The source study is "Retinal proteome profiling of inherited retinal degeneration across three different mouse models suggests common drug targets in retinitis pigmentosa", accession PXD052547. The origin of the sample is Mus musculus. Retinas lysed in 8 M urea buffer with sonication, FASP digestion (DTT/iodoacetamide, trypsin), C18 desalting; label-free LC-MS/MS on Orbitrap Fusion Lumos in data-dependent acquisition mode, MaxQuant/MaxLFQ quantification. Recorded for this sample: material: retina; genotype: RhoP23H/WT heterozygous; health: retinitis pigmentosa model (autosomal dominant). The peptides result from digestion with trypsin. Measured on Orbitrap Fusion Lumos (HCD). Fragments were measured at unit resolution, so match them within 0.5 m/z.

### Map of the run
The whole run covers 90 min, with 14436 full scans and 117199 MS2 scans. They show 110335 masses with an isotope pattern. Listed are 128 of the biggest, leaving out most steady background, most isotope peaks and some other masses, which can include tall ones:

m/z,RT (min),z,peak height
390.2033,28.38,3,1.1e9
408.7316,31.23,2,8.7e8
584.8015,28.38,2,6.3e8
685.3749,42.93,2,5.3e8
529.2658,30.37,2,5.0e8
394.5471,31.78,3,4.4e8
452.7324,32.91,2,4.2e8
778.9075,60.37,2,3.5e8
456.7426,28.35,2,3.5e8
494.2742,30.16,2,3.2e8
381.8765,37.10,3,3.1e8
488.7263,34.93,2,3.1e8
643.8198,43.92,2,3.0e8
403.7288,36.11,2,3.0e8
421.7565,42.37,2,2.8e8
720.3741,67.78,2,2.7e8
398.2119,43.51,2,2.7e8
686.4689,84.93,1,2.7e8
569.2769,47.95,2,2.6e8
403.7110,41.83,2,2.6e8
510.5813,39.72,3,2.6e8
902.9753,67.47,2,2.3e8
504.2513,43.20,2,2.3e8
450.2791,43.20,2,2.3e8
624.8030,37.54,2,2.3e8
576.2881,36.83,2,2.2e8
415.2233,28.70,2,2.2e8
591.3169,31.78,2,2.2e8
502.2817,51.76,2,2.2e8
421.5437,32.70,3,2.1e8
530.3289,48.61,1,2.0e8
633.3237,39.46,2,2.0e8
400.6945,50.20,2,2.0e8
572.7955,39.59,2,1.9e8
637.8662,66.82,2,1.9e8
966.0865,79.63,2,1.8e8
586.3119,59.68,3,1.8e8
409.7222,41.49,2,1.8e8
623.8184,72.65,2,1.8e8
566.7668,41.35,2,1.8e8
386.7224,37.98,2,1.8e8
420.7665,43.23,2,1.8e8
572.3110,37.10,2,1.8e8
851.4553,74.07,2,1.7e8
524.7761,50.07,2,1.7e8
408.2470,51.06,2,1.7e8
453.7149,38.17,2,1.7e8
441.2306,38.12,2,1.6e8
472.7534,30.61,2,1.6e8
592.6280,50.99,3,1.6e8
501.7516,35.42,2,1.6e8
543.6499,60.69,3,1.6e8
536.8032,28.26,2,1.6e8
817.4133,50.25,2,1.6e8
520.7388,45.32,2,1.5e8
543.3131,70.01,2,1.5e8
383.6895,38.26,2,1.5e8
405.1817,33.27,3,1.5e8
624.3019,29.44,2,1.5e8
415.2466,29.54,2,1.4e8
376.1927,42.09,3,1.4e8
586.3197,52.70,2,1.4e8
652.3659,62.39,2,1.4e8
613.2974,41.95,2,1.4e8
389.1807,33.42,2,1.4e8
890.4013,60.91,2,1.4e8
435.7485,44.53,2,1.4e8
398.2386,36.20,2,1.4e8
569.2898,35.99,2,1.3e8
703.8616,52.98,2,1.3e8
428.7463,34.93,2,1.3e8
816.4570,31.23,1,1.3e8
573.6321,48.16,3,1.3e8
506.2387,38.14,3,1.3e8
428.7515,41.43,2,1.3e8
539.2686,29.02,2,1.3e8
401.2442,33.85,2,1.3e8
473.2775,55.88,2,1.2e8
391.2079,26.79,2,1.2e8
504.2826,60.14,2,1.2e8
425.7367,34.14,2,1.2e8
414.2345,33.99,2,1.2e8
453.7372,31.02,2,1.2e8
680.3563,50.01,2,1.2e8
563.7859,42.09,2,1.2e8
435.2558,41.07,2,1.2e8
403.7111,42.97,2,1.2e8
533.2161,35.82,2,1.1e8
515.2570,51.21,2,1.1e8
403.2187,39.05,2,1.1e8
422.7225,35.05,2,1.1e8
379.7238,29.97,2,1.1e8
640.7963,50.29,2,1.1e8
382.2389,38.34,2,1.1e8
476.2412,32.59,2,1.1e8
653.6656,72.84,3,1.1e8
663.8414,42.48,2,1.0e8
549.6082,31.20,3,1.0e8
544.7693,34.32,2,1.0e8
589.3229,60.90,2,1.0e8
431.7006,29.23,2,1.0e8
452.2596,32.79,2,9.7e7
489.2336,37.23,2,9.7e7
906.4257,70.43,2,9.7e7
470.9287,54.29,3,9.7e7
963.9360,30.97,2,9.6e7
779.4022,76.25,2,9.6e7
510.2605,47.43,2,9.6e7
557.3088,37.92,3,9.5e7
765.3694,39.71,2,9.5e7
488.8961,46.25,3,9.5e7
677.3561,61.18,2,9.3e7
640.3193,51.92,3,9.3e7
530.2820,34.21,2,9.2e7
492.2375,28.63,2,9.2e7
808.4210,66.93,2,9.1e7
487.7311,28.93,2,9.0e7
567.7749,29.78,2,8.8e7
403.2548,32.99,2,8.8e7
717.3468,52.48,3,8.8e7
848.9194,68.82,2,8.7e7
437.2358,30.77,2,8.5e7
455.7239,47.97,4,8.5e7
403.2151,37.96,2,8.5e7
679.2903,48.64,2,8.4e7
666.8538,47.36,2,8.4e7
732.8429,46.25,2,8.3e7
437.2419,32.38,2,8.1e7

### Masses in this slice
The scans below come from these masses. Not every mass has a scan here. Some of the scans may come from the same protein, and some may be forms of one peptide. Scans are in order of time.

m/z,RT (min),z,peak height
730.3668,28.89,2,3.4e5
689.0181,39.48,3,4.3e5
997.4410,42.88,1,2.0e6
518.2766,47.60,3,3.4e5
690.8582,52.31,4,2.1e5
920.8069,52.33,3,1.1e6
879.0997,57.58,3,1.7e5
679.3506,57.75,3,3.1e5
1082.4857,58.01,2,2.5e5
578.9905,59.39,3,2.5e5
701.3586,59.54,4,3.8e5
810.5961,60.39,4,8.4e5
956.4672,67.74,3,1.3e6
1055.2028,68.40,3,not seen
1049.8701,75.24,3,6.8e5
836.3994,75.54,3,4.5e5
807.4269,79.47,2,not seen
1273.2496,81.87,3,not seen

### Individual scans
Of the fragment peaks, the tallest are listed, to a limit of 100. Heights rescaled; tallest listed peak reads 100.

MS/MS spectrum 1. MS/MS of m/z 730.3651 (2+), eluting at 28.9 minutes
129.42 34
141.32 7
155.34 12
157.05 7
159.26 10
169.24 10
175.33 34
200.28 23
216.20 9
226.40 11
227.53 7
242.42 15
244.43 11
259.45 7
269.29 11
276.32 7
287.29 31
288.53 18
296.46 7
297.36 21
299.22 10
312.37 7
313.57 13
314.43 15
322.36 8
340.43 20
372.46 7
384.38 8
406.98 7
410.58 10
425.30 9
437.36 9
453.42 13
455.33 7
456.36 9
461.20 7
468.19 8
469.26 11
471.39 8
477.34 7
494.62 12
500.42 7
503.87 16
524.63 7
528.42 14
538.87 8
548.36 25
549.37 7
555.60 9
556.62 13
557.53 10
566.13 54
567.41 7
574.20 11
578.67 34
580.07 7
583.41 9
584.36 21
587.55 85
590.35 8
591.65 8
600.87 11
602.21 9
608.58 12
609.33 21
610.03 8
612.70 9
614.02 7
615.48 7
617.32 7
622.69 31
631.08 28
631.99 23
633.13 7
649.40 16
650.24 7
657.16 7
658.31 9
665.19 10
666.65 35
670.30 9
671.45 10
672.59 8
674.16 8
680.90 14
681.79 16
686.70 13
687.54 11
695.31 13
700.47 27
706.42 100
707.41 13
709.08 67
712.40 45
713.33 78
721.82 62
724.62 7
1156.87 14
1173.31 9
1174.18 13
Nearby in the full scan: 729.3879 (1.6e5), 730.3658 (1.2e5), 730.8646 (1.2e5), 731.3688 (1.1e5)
What it could be: {"GAASPAQK(+43.01)GTSNATR": "fair, 80%"}
Peak annotations:
m/z 175.33: y1
m/z 276.32: y2
m/z 461.20: y4
m/z 548.36: y5
m/z 649.40: y6
m/z 706.42: y7
m/z 538.87: y10^2
m/z 587.55: y11^2
m/z 631.08: y12^2
m/z 666.65: y13^2
m/z 129.42: b2
m/z 200.28: b3
m/z 287.29: b4
m/z 384.38: b5
m/z 455.33: b6
m/z 583.41: b7
m/z 269.29: b4-18
m/z 437.36: b6-18
m/z 721.82: precursor-18^2
m/z 549.37: y5 iso1
m/z 650.24: y6 iso1
m/z 707.41: y7 iso1

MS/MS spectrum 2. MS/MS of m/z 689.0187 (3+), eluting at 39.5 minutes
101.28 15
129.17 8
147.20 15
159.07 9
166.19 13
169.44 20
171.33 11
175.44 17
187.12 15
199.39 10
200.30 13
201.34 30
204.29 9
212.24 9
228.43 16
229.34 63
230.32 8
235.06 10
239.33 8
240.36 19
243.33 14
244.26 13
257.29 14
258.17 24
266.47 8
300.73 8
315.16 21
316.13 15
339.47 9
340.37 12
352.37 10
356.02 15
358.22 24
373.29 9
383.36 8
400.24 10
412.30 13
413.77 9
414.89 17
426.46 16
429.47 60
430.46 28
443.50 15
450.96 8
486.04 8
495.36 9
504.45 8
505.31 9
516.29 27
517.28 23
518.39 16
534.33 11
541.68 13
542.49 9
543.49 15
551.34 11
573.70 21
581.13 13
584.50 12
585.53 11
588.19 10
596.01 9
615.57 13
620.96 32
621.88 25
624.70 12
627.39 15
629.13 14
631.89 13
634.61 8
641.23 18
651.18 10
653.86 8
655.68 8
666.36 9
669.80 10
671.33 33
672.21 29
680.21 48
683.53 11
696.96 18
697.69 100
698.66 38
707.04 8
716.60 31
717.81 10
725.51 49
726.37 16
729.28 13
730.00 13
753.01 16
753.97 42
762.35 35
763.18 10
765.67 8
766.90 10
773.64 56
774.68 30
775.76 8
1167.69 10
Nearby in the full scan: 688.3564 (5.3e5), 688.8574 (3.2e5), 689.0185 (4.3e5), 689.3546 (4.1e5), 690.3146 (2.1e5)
What it could be: {"DAQQVEPEGQEKPSPAVVR picked at isotope +1": "fair, 75%", "LSDGGKASPEEPGDSPPLRR": "speculative, 20%"}
Peak annotations (first sequence):
m/z 373.29: y3
m/z 725.51: y7
m/z 1167.69: y11
m/z 584.50: y11^2
m/z 697.69: y13^2
m/z 187.12: b2
m/z 315.16: b3
m/z 671.33: b6
m/z 159.07: a2
m/z 762.35: b14^2 or y14^2
m/z 726.37: y7 iso1

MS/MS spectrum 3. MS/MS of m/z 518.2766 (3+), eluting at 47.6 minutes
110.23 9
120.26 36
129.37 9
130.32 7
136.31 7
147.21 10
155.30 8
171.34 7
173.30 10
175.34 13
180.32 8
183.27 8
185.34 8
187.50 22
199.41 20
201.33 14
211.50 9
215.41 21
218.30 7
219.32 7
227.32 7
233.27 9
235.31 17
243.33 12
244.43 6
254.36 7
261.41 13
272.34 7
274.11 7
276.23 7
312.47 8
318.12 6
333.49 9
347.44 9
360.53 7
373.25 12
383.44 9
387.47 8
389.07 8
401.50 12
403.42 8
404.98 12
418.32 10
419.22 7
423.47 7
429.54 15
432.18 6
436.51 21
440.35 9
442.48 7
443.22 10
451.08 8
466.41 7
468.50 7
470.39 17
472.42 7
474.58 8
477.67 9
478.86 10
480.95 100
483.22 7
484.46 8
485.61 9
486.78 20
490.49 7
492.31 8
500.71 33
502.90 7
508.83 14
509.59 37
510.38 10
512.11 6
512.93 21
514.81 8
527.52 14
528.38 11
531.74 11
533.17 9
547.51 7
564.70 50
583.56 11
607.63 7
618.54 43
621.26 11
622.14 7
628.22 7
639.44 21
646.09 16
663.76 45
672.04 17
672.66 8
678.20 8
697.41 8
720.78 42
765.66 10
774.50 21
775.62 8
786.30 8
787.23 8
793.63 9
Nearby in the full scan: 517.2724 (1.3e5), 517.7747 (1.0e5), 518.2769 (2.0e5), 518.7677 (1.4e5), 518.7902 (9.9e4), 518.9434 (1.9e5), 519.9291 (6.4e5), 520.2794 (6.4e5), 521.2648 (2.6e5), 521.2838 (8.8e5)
What it could be: {"IPTITAVC(+57.02)NLHGEK": "firm, 99%"}
Peak annotations:
m/z 147.21: y1
m/z 276.23: y2
m/z 697.41: y6
m/z 429.54: y7^2
m/z 478.86: y8^2
m/z 564.70: y10^2
m/z 621.26: y11^2
m/z 672.04: y12^2
m/z 720.78: y13^2
m/z 480.95: y13^3
m/z 639.44: b12^2
m/z 110.23: imm(H)

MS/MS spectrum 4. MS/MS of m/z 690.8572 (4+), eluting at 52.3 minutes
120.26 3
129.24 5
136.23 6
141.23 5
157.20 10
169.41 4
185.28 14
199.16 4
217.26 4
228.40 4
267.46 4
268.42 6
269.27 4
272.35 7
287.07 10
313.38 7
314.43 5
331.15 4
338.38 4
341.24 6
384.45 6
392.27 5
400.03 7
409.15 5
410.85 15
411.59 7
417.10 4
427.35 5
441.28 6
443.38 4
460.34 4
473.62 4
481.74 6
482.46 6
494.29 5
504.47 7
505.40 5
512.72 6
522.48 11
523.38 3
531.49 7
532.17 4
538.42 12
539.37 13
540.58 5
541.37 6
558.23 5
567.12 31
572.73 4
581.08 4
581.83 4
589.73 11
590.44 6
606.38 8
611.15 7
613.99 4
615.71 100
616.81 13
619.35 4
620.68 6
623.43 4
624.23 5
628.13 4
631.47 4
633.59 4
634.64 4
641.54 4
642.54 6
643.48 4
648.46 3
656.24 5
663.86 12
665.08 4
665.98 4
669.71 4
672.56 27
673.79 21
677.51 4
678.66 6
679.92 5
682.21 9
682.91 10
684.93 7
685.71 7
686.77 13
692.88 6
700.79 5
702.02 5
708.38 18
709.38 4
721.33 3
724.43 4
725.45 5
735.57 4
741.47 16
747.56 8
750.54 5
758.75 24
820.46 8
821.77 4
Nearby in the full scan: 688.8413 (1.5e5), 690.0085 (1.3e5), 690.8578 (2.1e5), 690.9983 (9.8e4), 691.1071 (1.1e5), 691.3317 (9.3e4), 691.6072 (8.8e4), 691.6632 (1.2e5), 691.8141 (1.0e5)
What it could be: {"LASSYPSQAGVALTANPGPSAPLHSNPR": "firm, 99%"}
Peak annotations:
m/z 820.46: y7
m/z 410.85: y7^2
m/z 615.71: y12^2
m/z 672.56: y13^2
m/z 758.75: y15^2
m/z 747.56: y23^3
m/z 185.28: b2
m/z 522.48: b5
m/z 619.35: b6
m/z 157.20: a2 or y1-18
m/z 567.12: y11^2 or b12^2
m/z 686.77: precursor-18^4
m/z 136.23: imm(Y)
m/z 523.38: b5 iso1

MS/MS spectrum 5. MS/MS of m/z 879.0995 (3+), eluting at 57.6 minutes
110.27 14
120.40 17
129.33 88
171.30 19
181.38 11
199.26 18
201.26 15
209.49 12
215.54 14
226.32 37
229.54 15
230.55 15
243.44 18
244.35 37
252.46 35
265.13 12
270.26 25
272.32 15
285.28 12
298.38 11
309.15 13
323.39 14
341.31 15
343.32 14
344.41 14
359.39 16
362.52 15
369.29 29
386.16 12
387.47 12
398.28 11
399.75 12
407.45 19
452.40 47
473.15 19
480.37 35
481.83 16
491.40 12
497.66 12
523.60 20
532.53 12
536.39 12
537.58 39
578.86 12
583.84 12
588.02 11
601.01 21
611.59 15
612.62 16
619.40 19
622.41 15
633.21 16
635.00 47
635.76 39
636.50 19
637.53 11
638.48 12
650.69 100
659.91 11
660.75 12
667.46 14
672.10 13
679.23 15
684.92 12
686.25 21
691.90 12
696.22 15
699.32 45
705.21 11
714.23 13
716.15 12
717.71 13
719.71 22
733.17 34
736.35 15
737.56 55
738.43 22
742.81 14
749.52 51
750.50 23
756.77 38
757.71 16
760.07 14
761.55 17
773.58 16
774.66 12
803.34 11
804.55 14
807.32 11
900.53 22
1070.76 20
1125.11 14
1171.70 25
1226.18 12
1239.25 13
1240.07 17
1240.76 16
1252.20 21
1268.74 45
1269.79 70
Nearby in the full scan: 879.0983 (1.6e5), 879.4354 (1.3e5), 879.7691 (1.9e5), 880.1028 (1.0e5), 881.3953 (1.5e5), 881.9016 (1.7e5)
What it could be: {"VENHGLVEMDDKPTAVYTISNFR": "firm, 99%"}
Peak annotations:
m/z 636.50: y5
m/z 737.56: y6
m/z 900.53: y7
m/z 1070.76: y9
m/z 1171.70: y10
m/z 635.00: y11^2
m/z 699.32: y12^2
m/z 756.77: y13^2
m/z 343.32: b3
m/z 480.37: b4
m/z 749.52: b7
m/z 733.17: b13^2
m/z 619.40: y5-17
m/z 201.26: a2
m/z 452.40: a4
m/z 622.41: a6
m/z 1268.74: y11 or y22^2
m/z 110.27: imm(H)
m/z 738.43: y6 iso1
m/z 750.50: b7 iso1

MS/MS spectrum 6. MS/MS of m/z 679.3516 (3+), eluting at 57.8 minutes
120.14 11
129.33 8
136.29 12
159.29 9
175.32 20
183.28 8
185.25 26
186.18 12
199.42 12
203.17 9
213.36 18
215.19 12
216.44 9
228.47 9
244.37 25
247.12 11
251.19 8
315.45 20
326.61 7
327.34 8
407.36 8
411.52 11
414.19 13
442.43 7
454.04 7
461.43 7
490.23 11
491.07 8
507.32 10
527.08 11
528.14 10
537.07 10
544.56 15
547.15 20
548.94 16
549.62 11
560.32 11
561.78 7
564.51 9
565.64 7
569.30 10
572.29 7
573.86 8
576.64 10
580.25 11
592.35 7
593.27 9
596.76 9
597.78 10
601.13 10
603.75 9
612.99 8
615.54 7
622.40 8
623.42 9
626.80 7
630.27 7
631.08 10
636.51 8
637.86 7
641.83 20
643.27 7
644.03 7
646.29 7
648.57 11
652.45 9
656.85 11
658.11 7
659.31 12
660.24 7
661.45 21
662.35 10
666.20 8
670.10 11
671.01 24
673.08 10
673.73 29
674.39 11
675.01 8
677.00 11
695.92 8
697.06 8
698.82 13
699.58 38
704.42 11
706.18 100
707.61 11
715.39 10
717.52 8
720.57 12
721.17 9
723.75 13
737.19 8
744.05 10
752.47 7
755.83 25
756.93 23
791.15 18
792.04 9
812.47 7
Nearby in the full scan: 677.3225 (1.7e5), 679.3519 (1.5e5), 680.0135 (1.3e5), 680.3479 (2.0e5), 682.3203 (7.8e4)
What it could be: {"VLNEAVGAMM(+15.99)YHTITLTR": "fair, 70%", "VLNEAVGAM(+15.99)MYHTITLTR": "speculative, 25%"}
Peak annotations (first sequence):
m/z 490.23: y4
m/z 704.42: y6
m/z 576.64: y9^2
m/z 641.83: y10^2
m/z 706.18: y12^2
m/z 791.15: y14^2
m/z 327.34: b3
m/z 717.52: b13^2
m/z 185.25: a2

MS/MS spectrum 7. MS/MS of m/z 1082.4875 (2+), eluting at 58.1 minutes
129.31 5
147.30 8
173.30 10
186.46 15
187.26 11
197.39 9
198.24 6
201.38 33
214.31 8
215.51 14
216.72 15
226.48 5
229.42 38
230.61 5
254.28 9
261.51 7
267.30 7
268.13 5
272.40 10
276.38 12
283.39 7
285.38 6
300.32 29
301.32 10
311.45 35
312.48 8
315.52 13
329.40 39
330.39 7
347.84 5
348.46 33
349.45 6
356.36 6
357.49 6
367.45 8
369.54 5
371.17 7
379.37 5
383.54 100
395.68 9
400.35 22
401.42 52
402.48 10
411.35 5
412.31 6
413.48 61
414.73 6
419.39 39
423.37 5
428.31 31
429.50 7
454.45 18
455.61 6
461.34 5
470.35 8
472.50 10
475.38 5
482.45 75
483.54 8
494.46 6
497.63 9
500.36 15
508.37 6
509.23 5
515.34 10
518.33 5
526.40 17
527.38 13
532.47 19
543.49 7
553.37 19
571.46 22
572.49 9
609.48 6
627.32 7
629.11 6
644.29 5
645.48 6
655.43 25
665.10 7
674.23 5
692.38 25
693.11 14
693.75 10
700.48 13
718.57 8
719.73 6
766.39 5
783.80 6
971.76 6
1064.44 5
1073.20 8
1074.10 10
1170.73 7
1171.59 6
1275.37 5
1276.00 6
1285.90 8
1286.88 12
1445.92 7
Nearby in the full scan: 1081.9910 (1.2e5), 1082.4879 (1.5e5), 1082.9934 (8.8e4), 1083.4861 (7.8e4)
What it could be: {"DLATVAFC(+57.02)DAQ(+0.98)STQEIHEK": "tentative, 45%", "DLATVAFC(+57.02)DAQSTQEIHEK picked at isotope +1": "speculative, 35%"}
Peak annotations (first sequence):
m/z 147.30: y1
m/z 276.38: y2
m/z 413.48: y3
m/z 526.40: y4
m/z 655.43: y5
m/z 971.76: y8
m/z 1286.88: y11
m/z 229.42: b2
m/z 300.32: b3
m/z 401.42: b4
m/z 500.36: b5
m/z 571.46: b6
m/z 718.57: b7
m/z 129.31: y1-18
m/z 508.37: y4-18
m/z 482.45: b5-18
m/z 553.37: b6-18
m/z 700.48: b7-18
m/z 201.38: a2
m/z 272.40: a3
m/z 472.50: a5
m/z 543.49: a6
m/z 402.48: b4 iso1
m/z 483.54: b5-18 iso1
m/z 572.49: b6 iso1

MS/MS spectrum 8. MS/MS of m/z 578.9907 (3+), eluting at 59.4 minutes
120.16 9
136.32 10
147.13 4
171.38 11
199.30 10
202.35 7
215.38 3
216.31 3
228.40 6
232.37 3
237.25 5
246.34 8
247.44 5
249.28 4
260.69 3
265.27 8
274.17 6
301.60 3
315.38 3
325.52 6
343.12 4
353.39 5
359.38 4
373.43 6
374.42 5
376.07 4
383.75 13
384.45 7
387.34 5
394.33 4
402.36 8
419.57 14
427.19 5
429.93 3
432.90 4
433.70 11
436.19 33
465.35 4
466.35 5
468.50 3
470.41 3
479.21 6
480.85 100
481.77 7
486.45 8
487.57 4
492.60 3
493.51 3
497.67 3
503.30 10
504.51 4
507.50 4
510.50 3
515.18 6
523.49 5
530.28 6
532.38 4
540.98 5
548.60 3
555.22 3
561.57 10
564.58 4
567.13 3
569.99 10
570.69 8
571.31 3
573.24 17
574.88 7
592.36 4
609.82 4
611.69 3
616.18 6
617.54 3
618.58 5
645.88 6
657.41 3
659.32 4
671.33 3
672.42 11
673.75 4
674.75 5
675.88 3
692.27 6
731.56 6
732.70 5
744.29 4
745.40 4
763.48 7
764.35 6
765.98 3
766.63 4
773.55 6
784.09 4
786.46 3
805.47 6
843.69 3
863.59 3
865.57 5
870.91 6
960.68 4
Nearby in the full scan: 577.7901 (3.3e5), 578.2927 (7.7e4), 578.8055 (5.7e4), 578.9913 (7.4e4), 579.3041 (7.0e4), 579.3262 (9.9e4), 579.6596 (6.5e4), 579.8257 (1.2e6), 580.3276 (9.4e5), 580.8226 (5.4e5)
What it could be: {"C(+57.02)LLLHEVPTGEIVVR": "firm, 99%"}
Peak annotations:
m/z 486.45: y4
m/z 672.42: y6
m/z 773.55: y7
m/z 436.19: y8^2
m/z 383.75: b6^2
m/z 865.57: b7
m/z 433.70: b7^2
m/z 573.24: precursor-18^3
m/z 487.57: y4 iso1

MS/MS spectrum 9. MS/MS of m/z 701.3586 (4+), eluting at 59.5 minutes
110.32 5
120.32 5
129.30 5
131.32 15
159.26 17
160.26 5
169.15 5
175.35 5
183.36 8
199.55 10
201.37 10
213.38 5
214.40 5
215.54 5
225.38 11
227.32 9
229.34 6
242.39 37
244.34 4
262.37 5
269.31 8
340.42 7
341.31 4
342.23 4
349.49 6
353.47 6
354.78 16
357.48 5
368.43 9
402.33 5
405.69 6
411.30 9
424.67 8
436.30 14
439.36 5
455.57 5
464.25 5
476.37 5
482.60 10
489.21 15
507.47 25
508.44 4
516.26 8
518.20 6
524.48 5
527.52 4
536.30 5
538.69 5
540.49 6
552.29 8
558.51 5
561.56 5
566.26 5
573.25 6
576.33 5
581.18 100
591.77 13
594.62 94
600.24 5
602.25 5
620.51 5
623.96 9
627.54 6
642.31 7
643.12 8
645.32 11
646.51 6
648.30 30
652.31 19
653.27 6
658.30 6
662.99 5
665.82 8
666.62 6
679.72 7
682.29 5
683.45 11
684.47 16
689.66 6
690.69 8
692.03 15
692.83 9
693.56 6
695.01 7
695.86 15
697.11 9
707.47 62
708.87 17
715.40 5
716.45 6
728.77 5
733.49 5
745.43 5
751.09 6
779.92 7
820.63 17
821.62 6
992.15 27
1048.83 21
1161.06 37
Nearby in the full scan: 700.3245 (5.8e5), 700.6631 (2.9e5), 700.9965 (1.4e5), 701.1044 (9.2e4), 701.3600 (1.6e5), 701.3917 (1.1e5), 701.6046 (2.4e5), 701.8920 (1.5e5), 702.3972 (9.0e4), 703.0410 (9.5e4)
What it could be: {"LPGHAGSIN(+0.98)EVAFHPDEPIILSASSDK": "good, 90%"}
Peak annotations:
m/z 262.37: y2
m/z 436.30: y4
m/z 507.47: y5
m/z 594.62: y6
m/z 707.47: y7
m/z 820.63: y8
m/z 476.37: b5
m/z 620.51: b7
m/z 733.49: b8
m/z 648.30: b13^2
m/z 591.77: b17^3
m/z 992.15: b19^2
m/z 1048.83: b20^2
m/z 129.30: y1-18
m/z 183.36: a2
m/z 697.11: precursor-18^4
m/z 110.32: imm(H)
m/z 120.32: imm(F)
m/z 508.44: y5 iso1
m/z 821.62: y8 iso1

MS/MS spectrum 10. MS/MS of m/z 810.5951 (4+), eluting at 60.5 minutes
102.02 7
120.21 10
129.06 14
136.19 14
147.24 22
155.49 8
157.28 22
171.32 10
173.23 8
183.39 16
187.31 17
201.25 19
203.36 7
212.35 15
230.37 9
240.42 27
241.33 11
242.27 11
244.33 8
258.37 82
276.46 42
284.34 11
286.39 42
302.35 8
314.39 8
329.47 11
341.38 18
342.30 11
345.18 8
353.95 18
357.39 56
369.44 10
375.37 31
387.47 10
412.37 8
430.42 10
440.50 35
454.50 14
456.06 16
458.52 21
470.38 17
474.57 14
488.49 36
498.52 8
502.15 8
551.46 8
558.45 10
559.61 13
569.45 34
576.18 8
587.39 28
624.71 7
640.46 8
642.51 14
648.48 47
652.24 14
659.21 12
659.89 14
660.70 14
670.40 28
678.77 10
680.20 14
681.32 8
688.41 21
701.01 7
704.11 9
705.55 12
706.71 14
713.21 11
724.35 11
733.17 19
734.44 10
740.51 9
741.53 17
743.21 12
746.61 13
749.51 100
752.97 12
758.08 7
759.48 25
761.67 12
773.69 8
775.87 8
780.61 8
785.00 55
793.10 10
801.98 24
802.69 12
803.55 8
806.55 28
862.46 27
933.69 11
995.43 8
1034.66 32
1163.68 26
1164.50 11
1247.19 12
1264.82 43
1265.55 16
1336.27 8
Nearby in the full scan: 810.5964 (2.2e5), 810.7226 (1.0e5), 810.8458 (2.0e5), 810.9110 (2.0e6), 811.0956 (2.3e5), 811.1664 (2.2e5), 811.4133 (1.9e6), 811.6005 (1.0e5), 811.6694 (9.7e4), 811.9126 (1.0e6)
What it could be: not identified

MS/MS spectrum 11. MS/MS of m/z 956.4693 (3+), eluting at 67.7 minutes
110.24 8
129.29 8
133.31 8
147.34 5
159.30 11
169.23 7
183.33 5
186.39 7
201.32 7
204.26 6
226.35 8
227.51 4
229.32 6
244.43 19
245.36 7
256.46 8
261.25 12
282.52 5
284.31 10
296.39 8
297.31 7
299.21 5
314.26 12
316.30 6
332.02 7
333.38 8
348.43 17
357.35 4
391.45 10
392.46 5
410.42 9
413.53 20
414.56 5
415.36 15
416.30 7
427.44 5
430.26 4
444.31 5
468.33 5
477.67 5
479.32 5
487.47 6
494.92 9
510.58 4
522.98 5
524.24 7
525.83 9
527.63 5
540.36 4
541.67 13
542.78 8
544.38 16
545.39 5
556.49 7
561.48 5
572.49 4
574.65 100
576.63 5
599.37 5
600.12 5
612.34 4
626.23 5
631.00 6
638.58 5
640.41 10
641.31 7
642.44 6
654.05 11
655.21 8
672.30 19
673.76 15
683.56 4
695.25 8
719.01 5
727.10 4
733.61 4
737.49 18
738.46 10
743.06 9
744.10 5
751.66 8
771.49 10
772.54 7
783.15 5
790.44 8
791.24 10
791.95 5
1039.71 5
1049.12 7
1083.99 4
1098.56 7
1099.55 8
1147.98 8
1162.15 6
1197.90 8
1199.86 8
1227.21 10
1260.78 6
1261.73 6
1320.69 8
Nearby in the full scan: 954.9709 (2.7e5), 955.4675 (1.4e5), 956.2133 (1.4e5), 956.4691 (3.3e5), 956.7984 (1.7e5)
What it could be: {"MPWEQVQGQLPALQDTGHLYPESGGK picked at isotope +1": "fair, 70%", "MPWEQVQGQLPALQ(+0.98)DTGHLYPESGGK": "speculative, 15%"}
Peak annotations (first sequence):
m/z 147.34: y1
m/z 204.26: y2
m/z 261.25: y3
m/z 348.43: y4
m/z 574.65: y6
m/z 737.49: y7
m/z 695.25: y13^2
m/z 751.66: y14^2
m/z 229.32: b2
m/z 415.36: b3
m/z 544.38: b4
m/z 672.30: b5
m/z 771.49: b6
m/z 129.29: y1-18
m/z 556.49: y6-18
m/z 201.32: a2
m/z 110.24: imm(H)
m/z 159.30: imm(W)
m/z 545.39: b4 iso1
m/z 738.46: y7 iso1

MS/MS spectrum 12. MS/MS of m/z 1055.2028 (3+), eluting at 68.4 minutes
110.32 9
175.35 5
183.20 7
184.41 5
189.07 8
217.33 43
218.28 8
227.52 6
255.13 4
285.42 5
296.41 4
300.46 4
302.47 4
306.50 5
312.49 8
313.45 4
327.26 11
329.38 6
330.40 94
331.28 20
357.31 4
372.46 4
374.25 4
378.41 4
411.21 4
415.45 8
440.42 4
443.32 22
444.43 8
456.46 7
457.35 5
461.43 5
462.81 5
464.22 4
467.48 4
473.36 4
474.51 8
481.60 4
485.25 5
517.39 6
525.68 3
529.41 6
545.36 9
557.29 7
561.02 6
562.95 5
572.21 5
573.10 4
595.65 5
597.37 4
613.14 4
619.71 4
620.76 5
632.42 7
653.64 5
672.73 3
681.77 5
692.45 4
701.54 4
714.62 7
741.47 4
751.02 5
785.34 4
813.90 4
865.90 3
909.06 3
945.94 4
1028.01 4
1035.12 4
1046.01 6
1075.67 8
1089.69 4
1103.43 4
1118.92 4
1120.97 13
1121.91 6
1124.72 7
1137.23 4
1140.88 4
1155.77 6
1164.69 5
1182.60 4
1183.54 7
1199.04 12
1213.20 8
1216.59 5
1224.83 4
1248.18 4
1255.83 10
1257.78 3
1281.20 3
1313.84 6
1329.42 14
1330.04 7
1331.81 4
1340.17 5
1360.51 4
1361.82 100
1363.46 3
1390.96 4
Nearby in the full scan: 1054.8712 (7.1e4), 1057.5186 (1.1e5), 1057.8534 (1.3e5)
What it could be: no confident match

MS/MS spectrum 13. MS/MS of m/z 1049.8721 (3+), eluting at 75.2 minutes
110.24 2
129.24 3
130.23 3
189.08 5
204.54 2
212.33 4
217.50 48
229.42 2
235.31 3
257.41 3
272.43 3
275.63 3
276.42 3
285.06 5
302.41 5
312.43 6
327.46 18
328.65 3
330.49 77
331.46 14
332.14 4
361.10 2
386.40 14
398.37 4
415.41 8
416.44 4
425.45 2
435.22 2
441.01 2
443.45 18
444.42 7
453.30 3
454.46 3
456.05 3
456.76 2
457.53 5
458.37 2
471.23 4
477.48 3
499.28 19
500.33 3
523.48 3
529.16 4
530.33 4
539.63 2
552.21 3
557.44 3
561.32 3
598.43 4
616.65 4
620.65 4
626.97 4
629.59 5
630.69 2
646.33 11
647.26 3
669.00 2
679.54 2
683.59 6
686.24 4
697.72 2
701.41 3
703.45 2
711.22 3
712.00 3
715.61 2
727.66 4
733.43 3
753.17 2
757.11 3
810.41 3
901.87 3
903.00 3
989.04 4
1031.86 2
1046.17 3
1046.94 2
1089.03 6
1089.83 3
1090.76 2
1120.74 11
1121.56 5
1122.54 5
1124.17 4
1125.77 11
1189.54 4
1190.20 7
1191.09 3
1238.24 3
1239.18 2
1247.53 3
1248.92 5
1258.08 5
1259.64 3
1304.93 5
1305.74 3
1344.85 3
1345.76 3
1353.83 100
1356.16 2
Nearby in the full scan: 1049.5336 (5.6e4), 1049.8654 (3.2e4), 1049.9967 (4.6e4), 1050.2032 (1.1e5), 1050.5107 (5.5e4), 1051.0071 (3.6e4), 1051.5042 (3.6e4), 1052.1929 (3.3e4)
What it could be: {"SELLPNDMASLGTTALQFHPAGPLQ(+0.98)TPSPR": "good, 95%"}
Peak annotations:
m/z 272.43: y2
m/z 557.44: y5
m/z 1304.93: y25^2
m/z 217.50: b2
m/z 330.49: b3
m/z 443.45: b4
m/z 425.45: b4-18
m/z 302.41: a3
m/z 415.41: a4
m/z 110.24: imm(H)
m/z 444.42: b4 iso1

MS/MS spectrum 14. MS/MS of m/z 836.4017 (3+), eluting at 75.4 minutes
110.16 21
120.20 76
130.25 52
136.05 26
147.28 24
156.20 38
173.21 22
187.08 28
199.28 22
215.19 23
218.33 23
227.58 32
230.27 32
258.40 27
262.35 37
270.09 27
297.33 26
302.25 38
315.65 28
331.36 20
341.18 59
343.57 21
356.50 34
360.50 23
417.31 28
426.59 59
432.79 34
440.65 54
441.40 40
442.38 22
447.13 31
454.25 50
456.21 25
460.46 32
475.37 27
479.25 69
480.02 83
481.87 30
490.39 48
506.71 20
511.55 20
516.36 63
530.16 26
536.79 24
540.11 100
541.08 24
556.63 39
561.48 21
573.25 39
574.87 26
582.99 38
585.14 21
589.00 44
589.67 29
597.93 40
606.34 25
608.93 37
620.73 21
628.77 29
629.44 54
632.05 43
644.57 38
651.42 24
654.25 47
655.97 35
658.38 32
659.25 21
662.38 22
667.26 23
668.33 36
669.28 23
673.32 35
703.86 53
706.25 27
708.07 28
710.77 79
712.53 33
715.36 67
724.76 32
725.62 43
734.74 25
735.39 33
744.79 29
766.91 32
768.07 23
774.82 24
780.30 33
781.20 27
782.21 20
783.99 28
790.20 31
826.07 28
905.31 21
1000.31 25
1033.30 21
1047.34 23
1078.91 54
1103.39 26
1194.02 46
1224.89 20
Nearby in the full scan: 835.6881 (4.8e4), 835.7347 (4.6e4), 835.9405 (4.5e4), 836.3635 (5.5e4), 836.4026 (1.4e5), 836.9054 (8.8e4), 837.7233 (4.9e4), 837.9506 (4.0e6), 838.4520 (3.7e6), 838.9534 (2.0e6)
What it could be: {"KMQVPTAEEM(+15.99)SSLTPESSPELAK picked at isotope +1": "speculative, 25%", "KM(+15.99)QVPTAEEMSSLTPESSPELAK picked at isotope +1": "speculative, 20%", "KMQ(+0.98)VPTAEEM(+15.99)SSLTPESSPELAK": "speculative, 15%"}
Peak annotations (first sequence):
m/z 147.28: y1
m/z 218.33: y2
m/z 331.36: y3
m/z 460.46: y4
m/z 644.57: y6
m/z 673.32: y13^2
m/z 668.33: b12^2
m/z 724.76: b13^2
m/z 667.26: b6-18

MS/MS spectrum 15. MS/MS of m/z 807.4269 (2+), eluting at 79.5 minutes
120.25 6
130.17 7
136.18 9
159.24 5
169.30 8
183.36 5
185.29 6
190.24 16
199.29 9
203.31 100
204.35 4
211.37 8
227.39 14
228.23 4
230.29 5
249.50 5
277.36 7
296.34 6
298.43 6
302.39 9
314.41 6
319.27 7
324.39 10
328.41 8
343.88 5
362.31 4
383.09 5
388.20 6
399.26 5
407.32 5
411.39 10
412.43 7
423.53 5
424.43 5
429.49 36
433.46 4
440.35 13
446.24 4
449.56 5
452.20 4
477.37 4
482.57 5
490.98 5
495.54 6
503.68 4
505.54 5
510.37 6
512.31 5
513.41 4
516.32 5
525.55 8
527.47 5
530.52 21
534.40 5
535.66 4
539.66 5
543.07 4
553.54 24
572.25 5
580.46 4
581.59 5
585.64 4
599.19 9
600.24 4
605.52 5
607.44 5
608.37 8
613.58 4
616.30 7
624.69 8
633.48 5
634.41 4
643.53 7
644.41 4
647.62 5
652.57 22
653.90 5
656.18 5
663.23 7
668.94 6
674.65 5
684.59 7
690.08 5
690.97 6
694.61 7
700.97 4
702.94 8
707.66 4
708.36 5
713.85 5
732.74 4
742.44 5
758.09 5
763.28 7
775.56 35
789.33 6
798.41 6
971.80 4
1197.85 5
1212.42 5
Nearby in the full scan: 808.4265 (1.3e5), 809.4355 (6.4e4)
What it could be: {"TGAPIIVSTMLTPEPS": "firm, 99%"}
Peak annotations:
m/z 203.31: y2
m/z 429.49: y4
m/z 530.52: y5
m/z 643.53: y6
m/z 159.24: b2
m/z 230.29: b3
m/z 440.35: b5
m/z 553.54: b6
m/z 652.57: b7
m/z 971.80: b10
m/z 185.29: y2-18
m/z 411.39: y4-18
m/z 525.55: a6

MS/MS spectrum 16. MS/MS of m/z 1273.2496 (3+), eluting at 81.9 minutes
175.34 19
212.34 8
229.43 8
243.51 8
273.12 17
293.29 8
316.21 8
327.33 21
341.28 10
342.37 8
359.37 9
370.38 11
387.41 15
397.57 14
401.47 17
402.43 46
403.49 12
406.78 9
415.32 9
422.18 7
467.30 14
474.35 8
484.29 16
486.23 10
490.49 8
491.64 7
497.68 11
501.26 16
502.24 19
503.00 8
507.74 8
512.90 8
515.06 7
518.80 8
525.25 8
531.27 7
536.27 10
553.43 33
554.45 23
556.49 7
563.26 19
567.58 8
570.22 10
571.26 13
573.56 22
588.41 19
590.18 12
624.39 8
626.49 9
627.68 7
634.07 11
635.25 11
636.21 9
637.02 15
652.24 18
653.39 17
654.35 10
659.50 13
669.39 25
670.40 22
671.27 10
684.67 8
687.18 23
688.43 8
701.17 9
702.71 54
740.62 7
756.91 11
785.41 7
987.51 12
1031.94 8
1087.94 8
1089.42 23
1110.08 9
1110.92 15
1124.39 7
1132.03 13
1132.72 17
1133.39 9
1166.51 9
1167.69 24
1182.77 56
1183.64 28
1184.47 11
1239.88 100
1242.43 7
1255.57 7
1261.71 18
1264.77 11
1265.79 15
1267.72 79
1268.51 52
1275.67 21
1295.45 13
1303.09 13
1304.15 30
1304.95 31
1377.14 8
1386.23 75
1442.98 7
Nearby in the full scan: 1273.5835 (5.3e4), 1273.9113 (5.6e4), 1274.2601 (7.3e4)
What it could be: {"SGQNNSVFTLYELTSGEDTEDEEFHGLDEATLLR picked at isotope +1": "speculative, 30%"}
Peak annotations:
m/z 175.34: y1
m/z 401.47: y3
m/z 573.56: y5
m/z 702.71: y6
m/z 987.51: y9
m/z 563.26: y10^2
m/z 1132.03: y20^2
m/z 1182.77: y21^2
m/z 273.12: b3
m/z 387.41: b4
m/z 501.26: b5
m/z 588.41: b6
m/z 556.49: y5-17
m/z 370.38: b4-17
m/z 669.39: b7-18
m/z 1264.77: b23-18^2
m/z 659.50: a7

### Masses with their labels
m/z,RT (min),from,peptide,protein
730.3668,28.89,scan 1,GAASPAQK(+43.01)GTSNATR (uncertain),"Mapt, if the peptide is right"
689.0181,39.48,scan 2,DAQQVEPEGQEKPSPAVVR picked at isotope +1 (uncertain),-
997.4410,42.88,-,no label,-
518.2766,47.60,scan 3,IPTITAVC(+57.02)NLHGEK,Rorb
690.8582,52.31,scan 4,LASSYPSQAGVALTANPGPSAPLHSNPR,Ctbp2
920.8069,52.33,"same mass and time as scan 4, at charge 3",LASSYPSQAGVALTANPGPSAPLHSNPR,Ctbp2
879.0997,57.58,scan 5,VENHGLVEMDDKPTAVYTISNFR,Impg2
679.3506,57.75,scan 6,VLNEAVGAMM(+15.99)YHTITLTR (site uncertain),Ctbp2 (or a close relative)
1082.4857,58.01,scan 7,DLATVAFC(+57.02)DAQ(+0.98)STQEIHEK (uncertain),Ctbp2 (or a close relative)
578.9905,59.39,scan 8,C(+57.02)LLLHEVPTGEIVVR,Itsn1
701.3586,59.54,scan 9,LPGHAGSIN(+0.98)EVAFHPDEPIILSASSDK,Snrnp40
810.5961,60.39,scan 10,no label,-
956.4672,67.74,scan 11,MPWEQVQGQLPALQDTGHLYPESGGK picked at isotope +1 (modification uncertain),Ctbp2 (or a close relative)
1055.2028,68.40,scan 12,no label,-
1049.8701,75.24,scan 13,SELLPNDMASLGTTALQFHPAGPLQ(+0.98)TPSPR,Ctbp2
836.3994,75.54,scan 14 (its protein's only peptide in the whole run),KMQVPTAEEM(+15.99)SSLTPESSPELAK picked at isotope +1 (only a guess),"Brsk1, if the peptide is right (rests on one peptide)"
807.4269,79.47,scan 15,TGAPIIVSTMLTPEPS,Ctbp2
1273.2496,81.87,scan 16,SGQNNSVFTLYELTSGEDTEDEEFHGLDEATLLR picked at isotope +1 (only a guess),"Vps25, if the peptide is right"

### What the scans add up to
- Scans 4, 6, 7, 11, 13 and 15: 6 peptides of Isoform 2 of C-terminal-binding protein 2 (Ctbp2, P56546-2). These scans cover residues 138-163, 370-399, 452-479, 548-563 and 596-632 of its 988 residues. 3 of the peptides could also come from a close relative.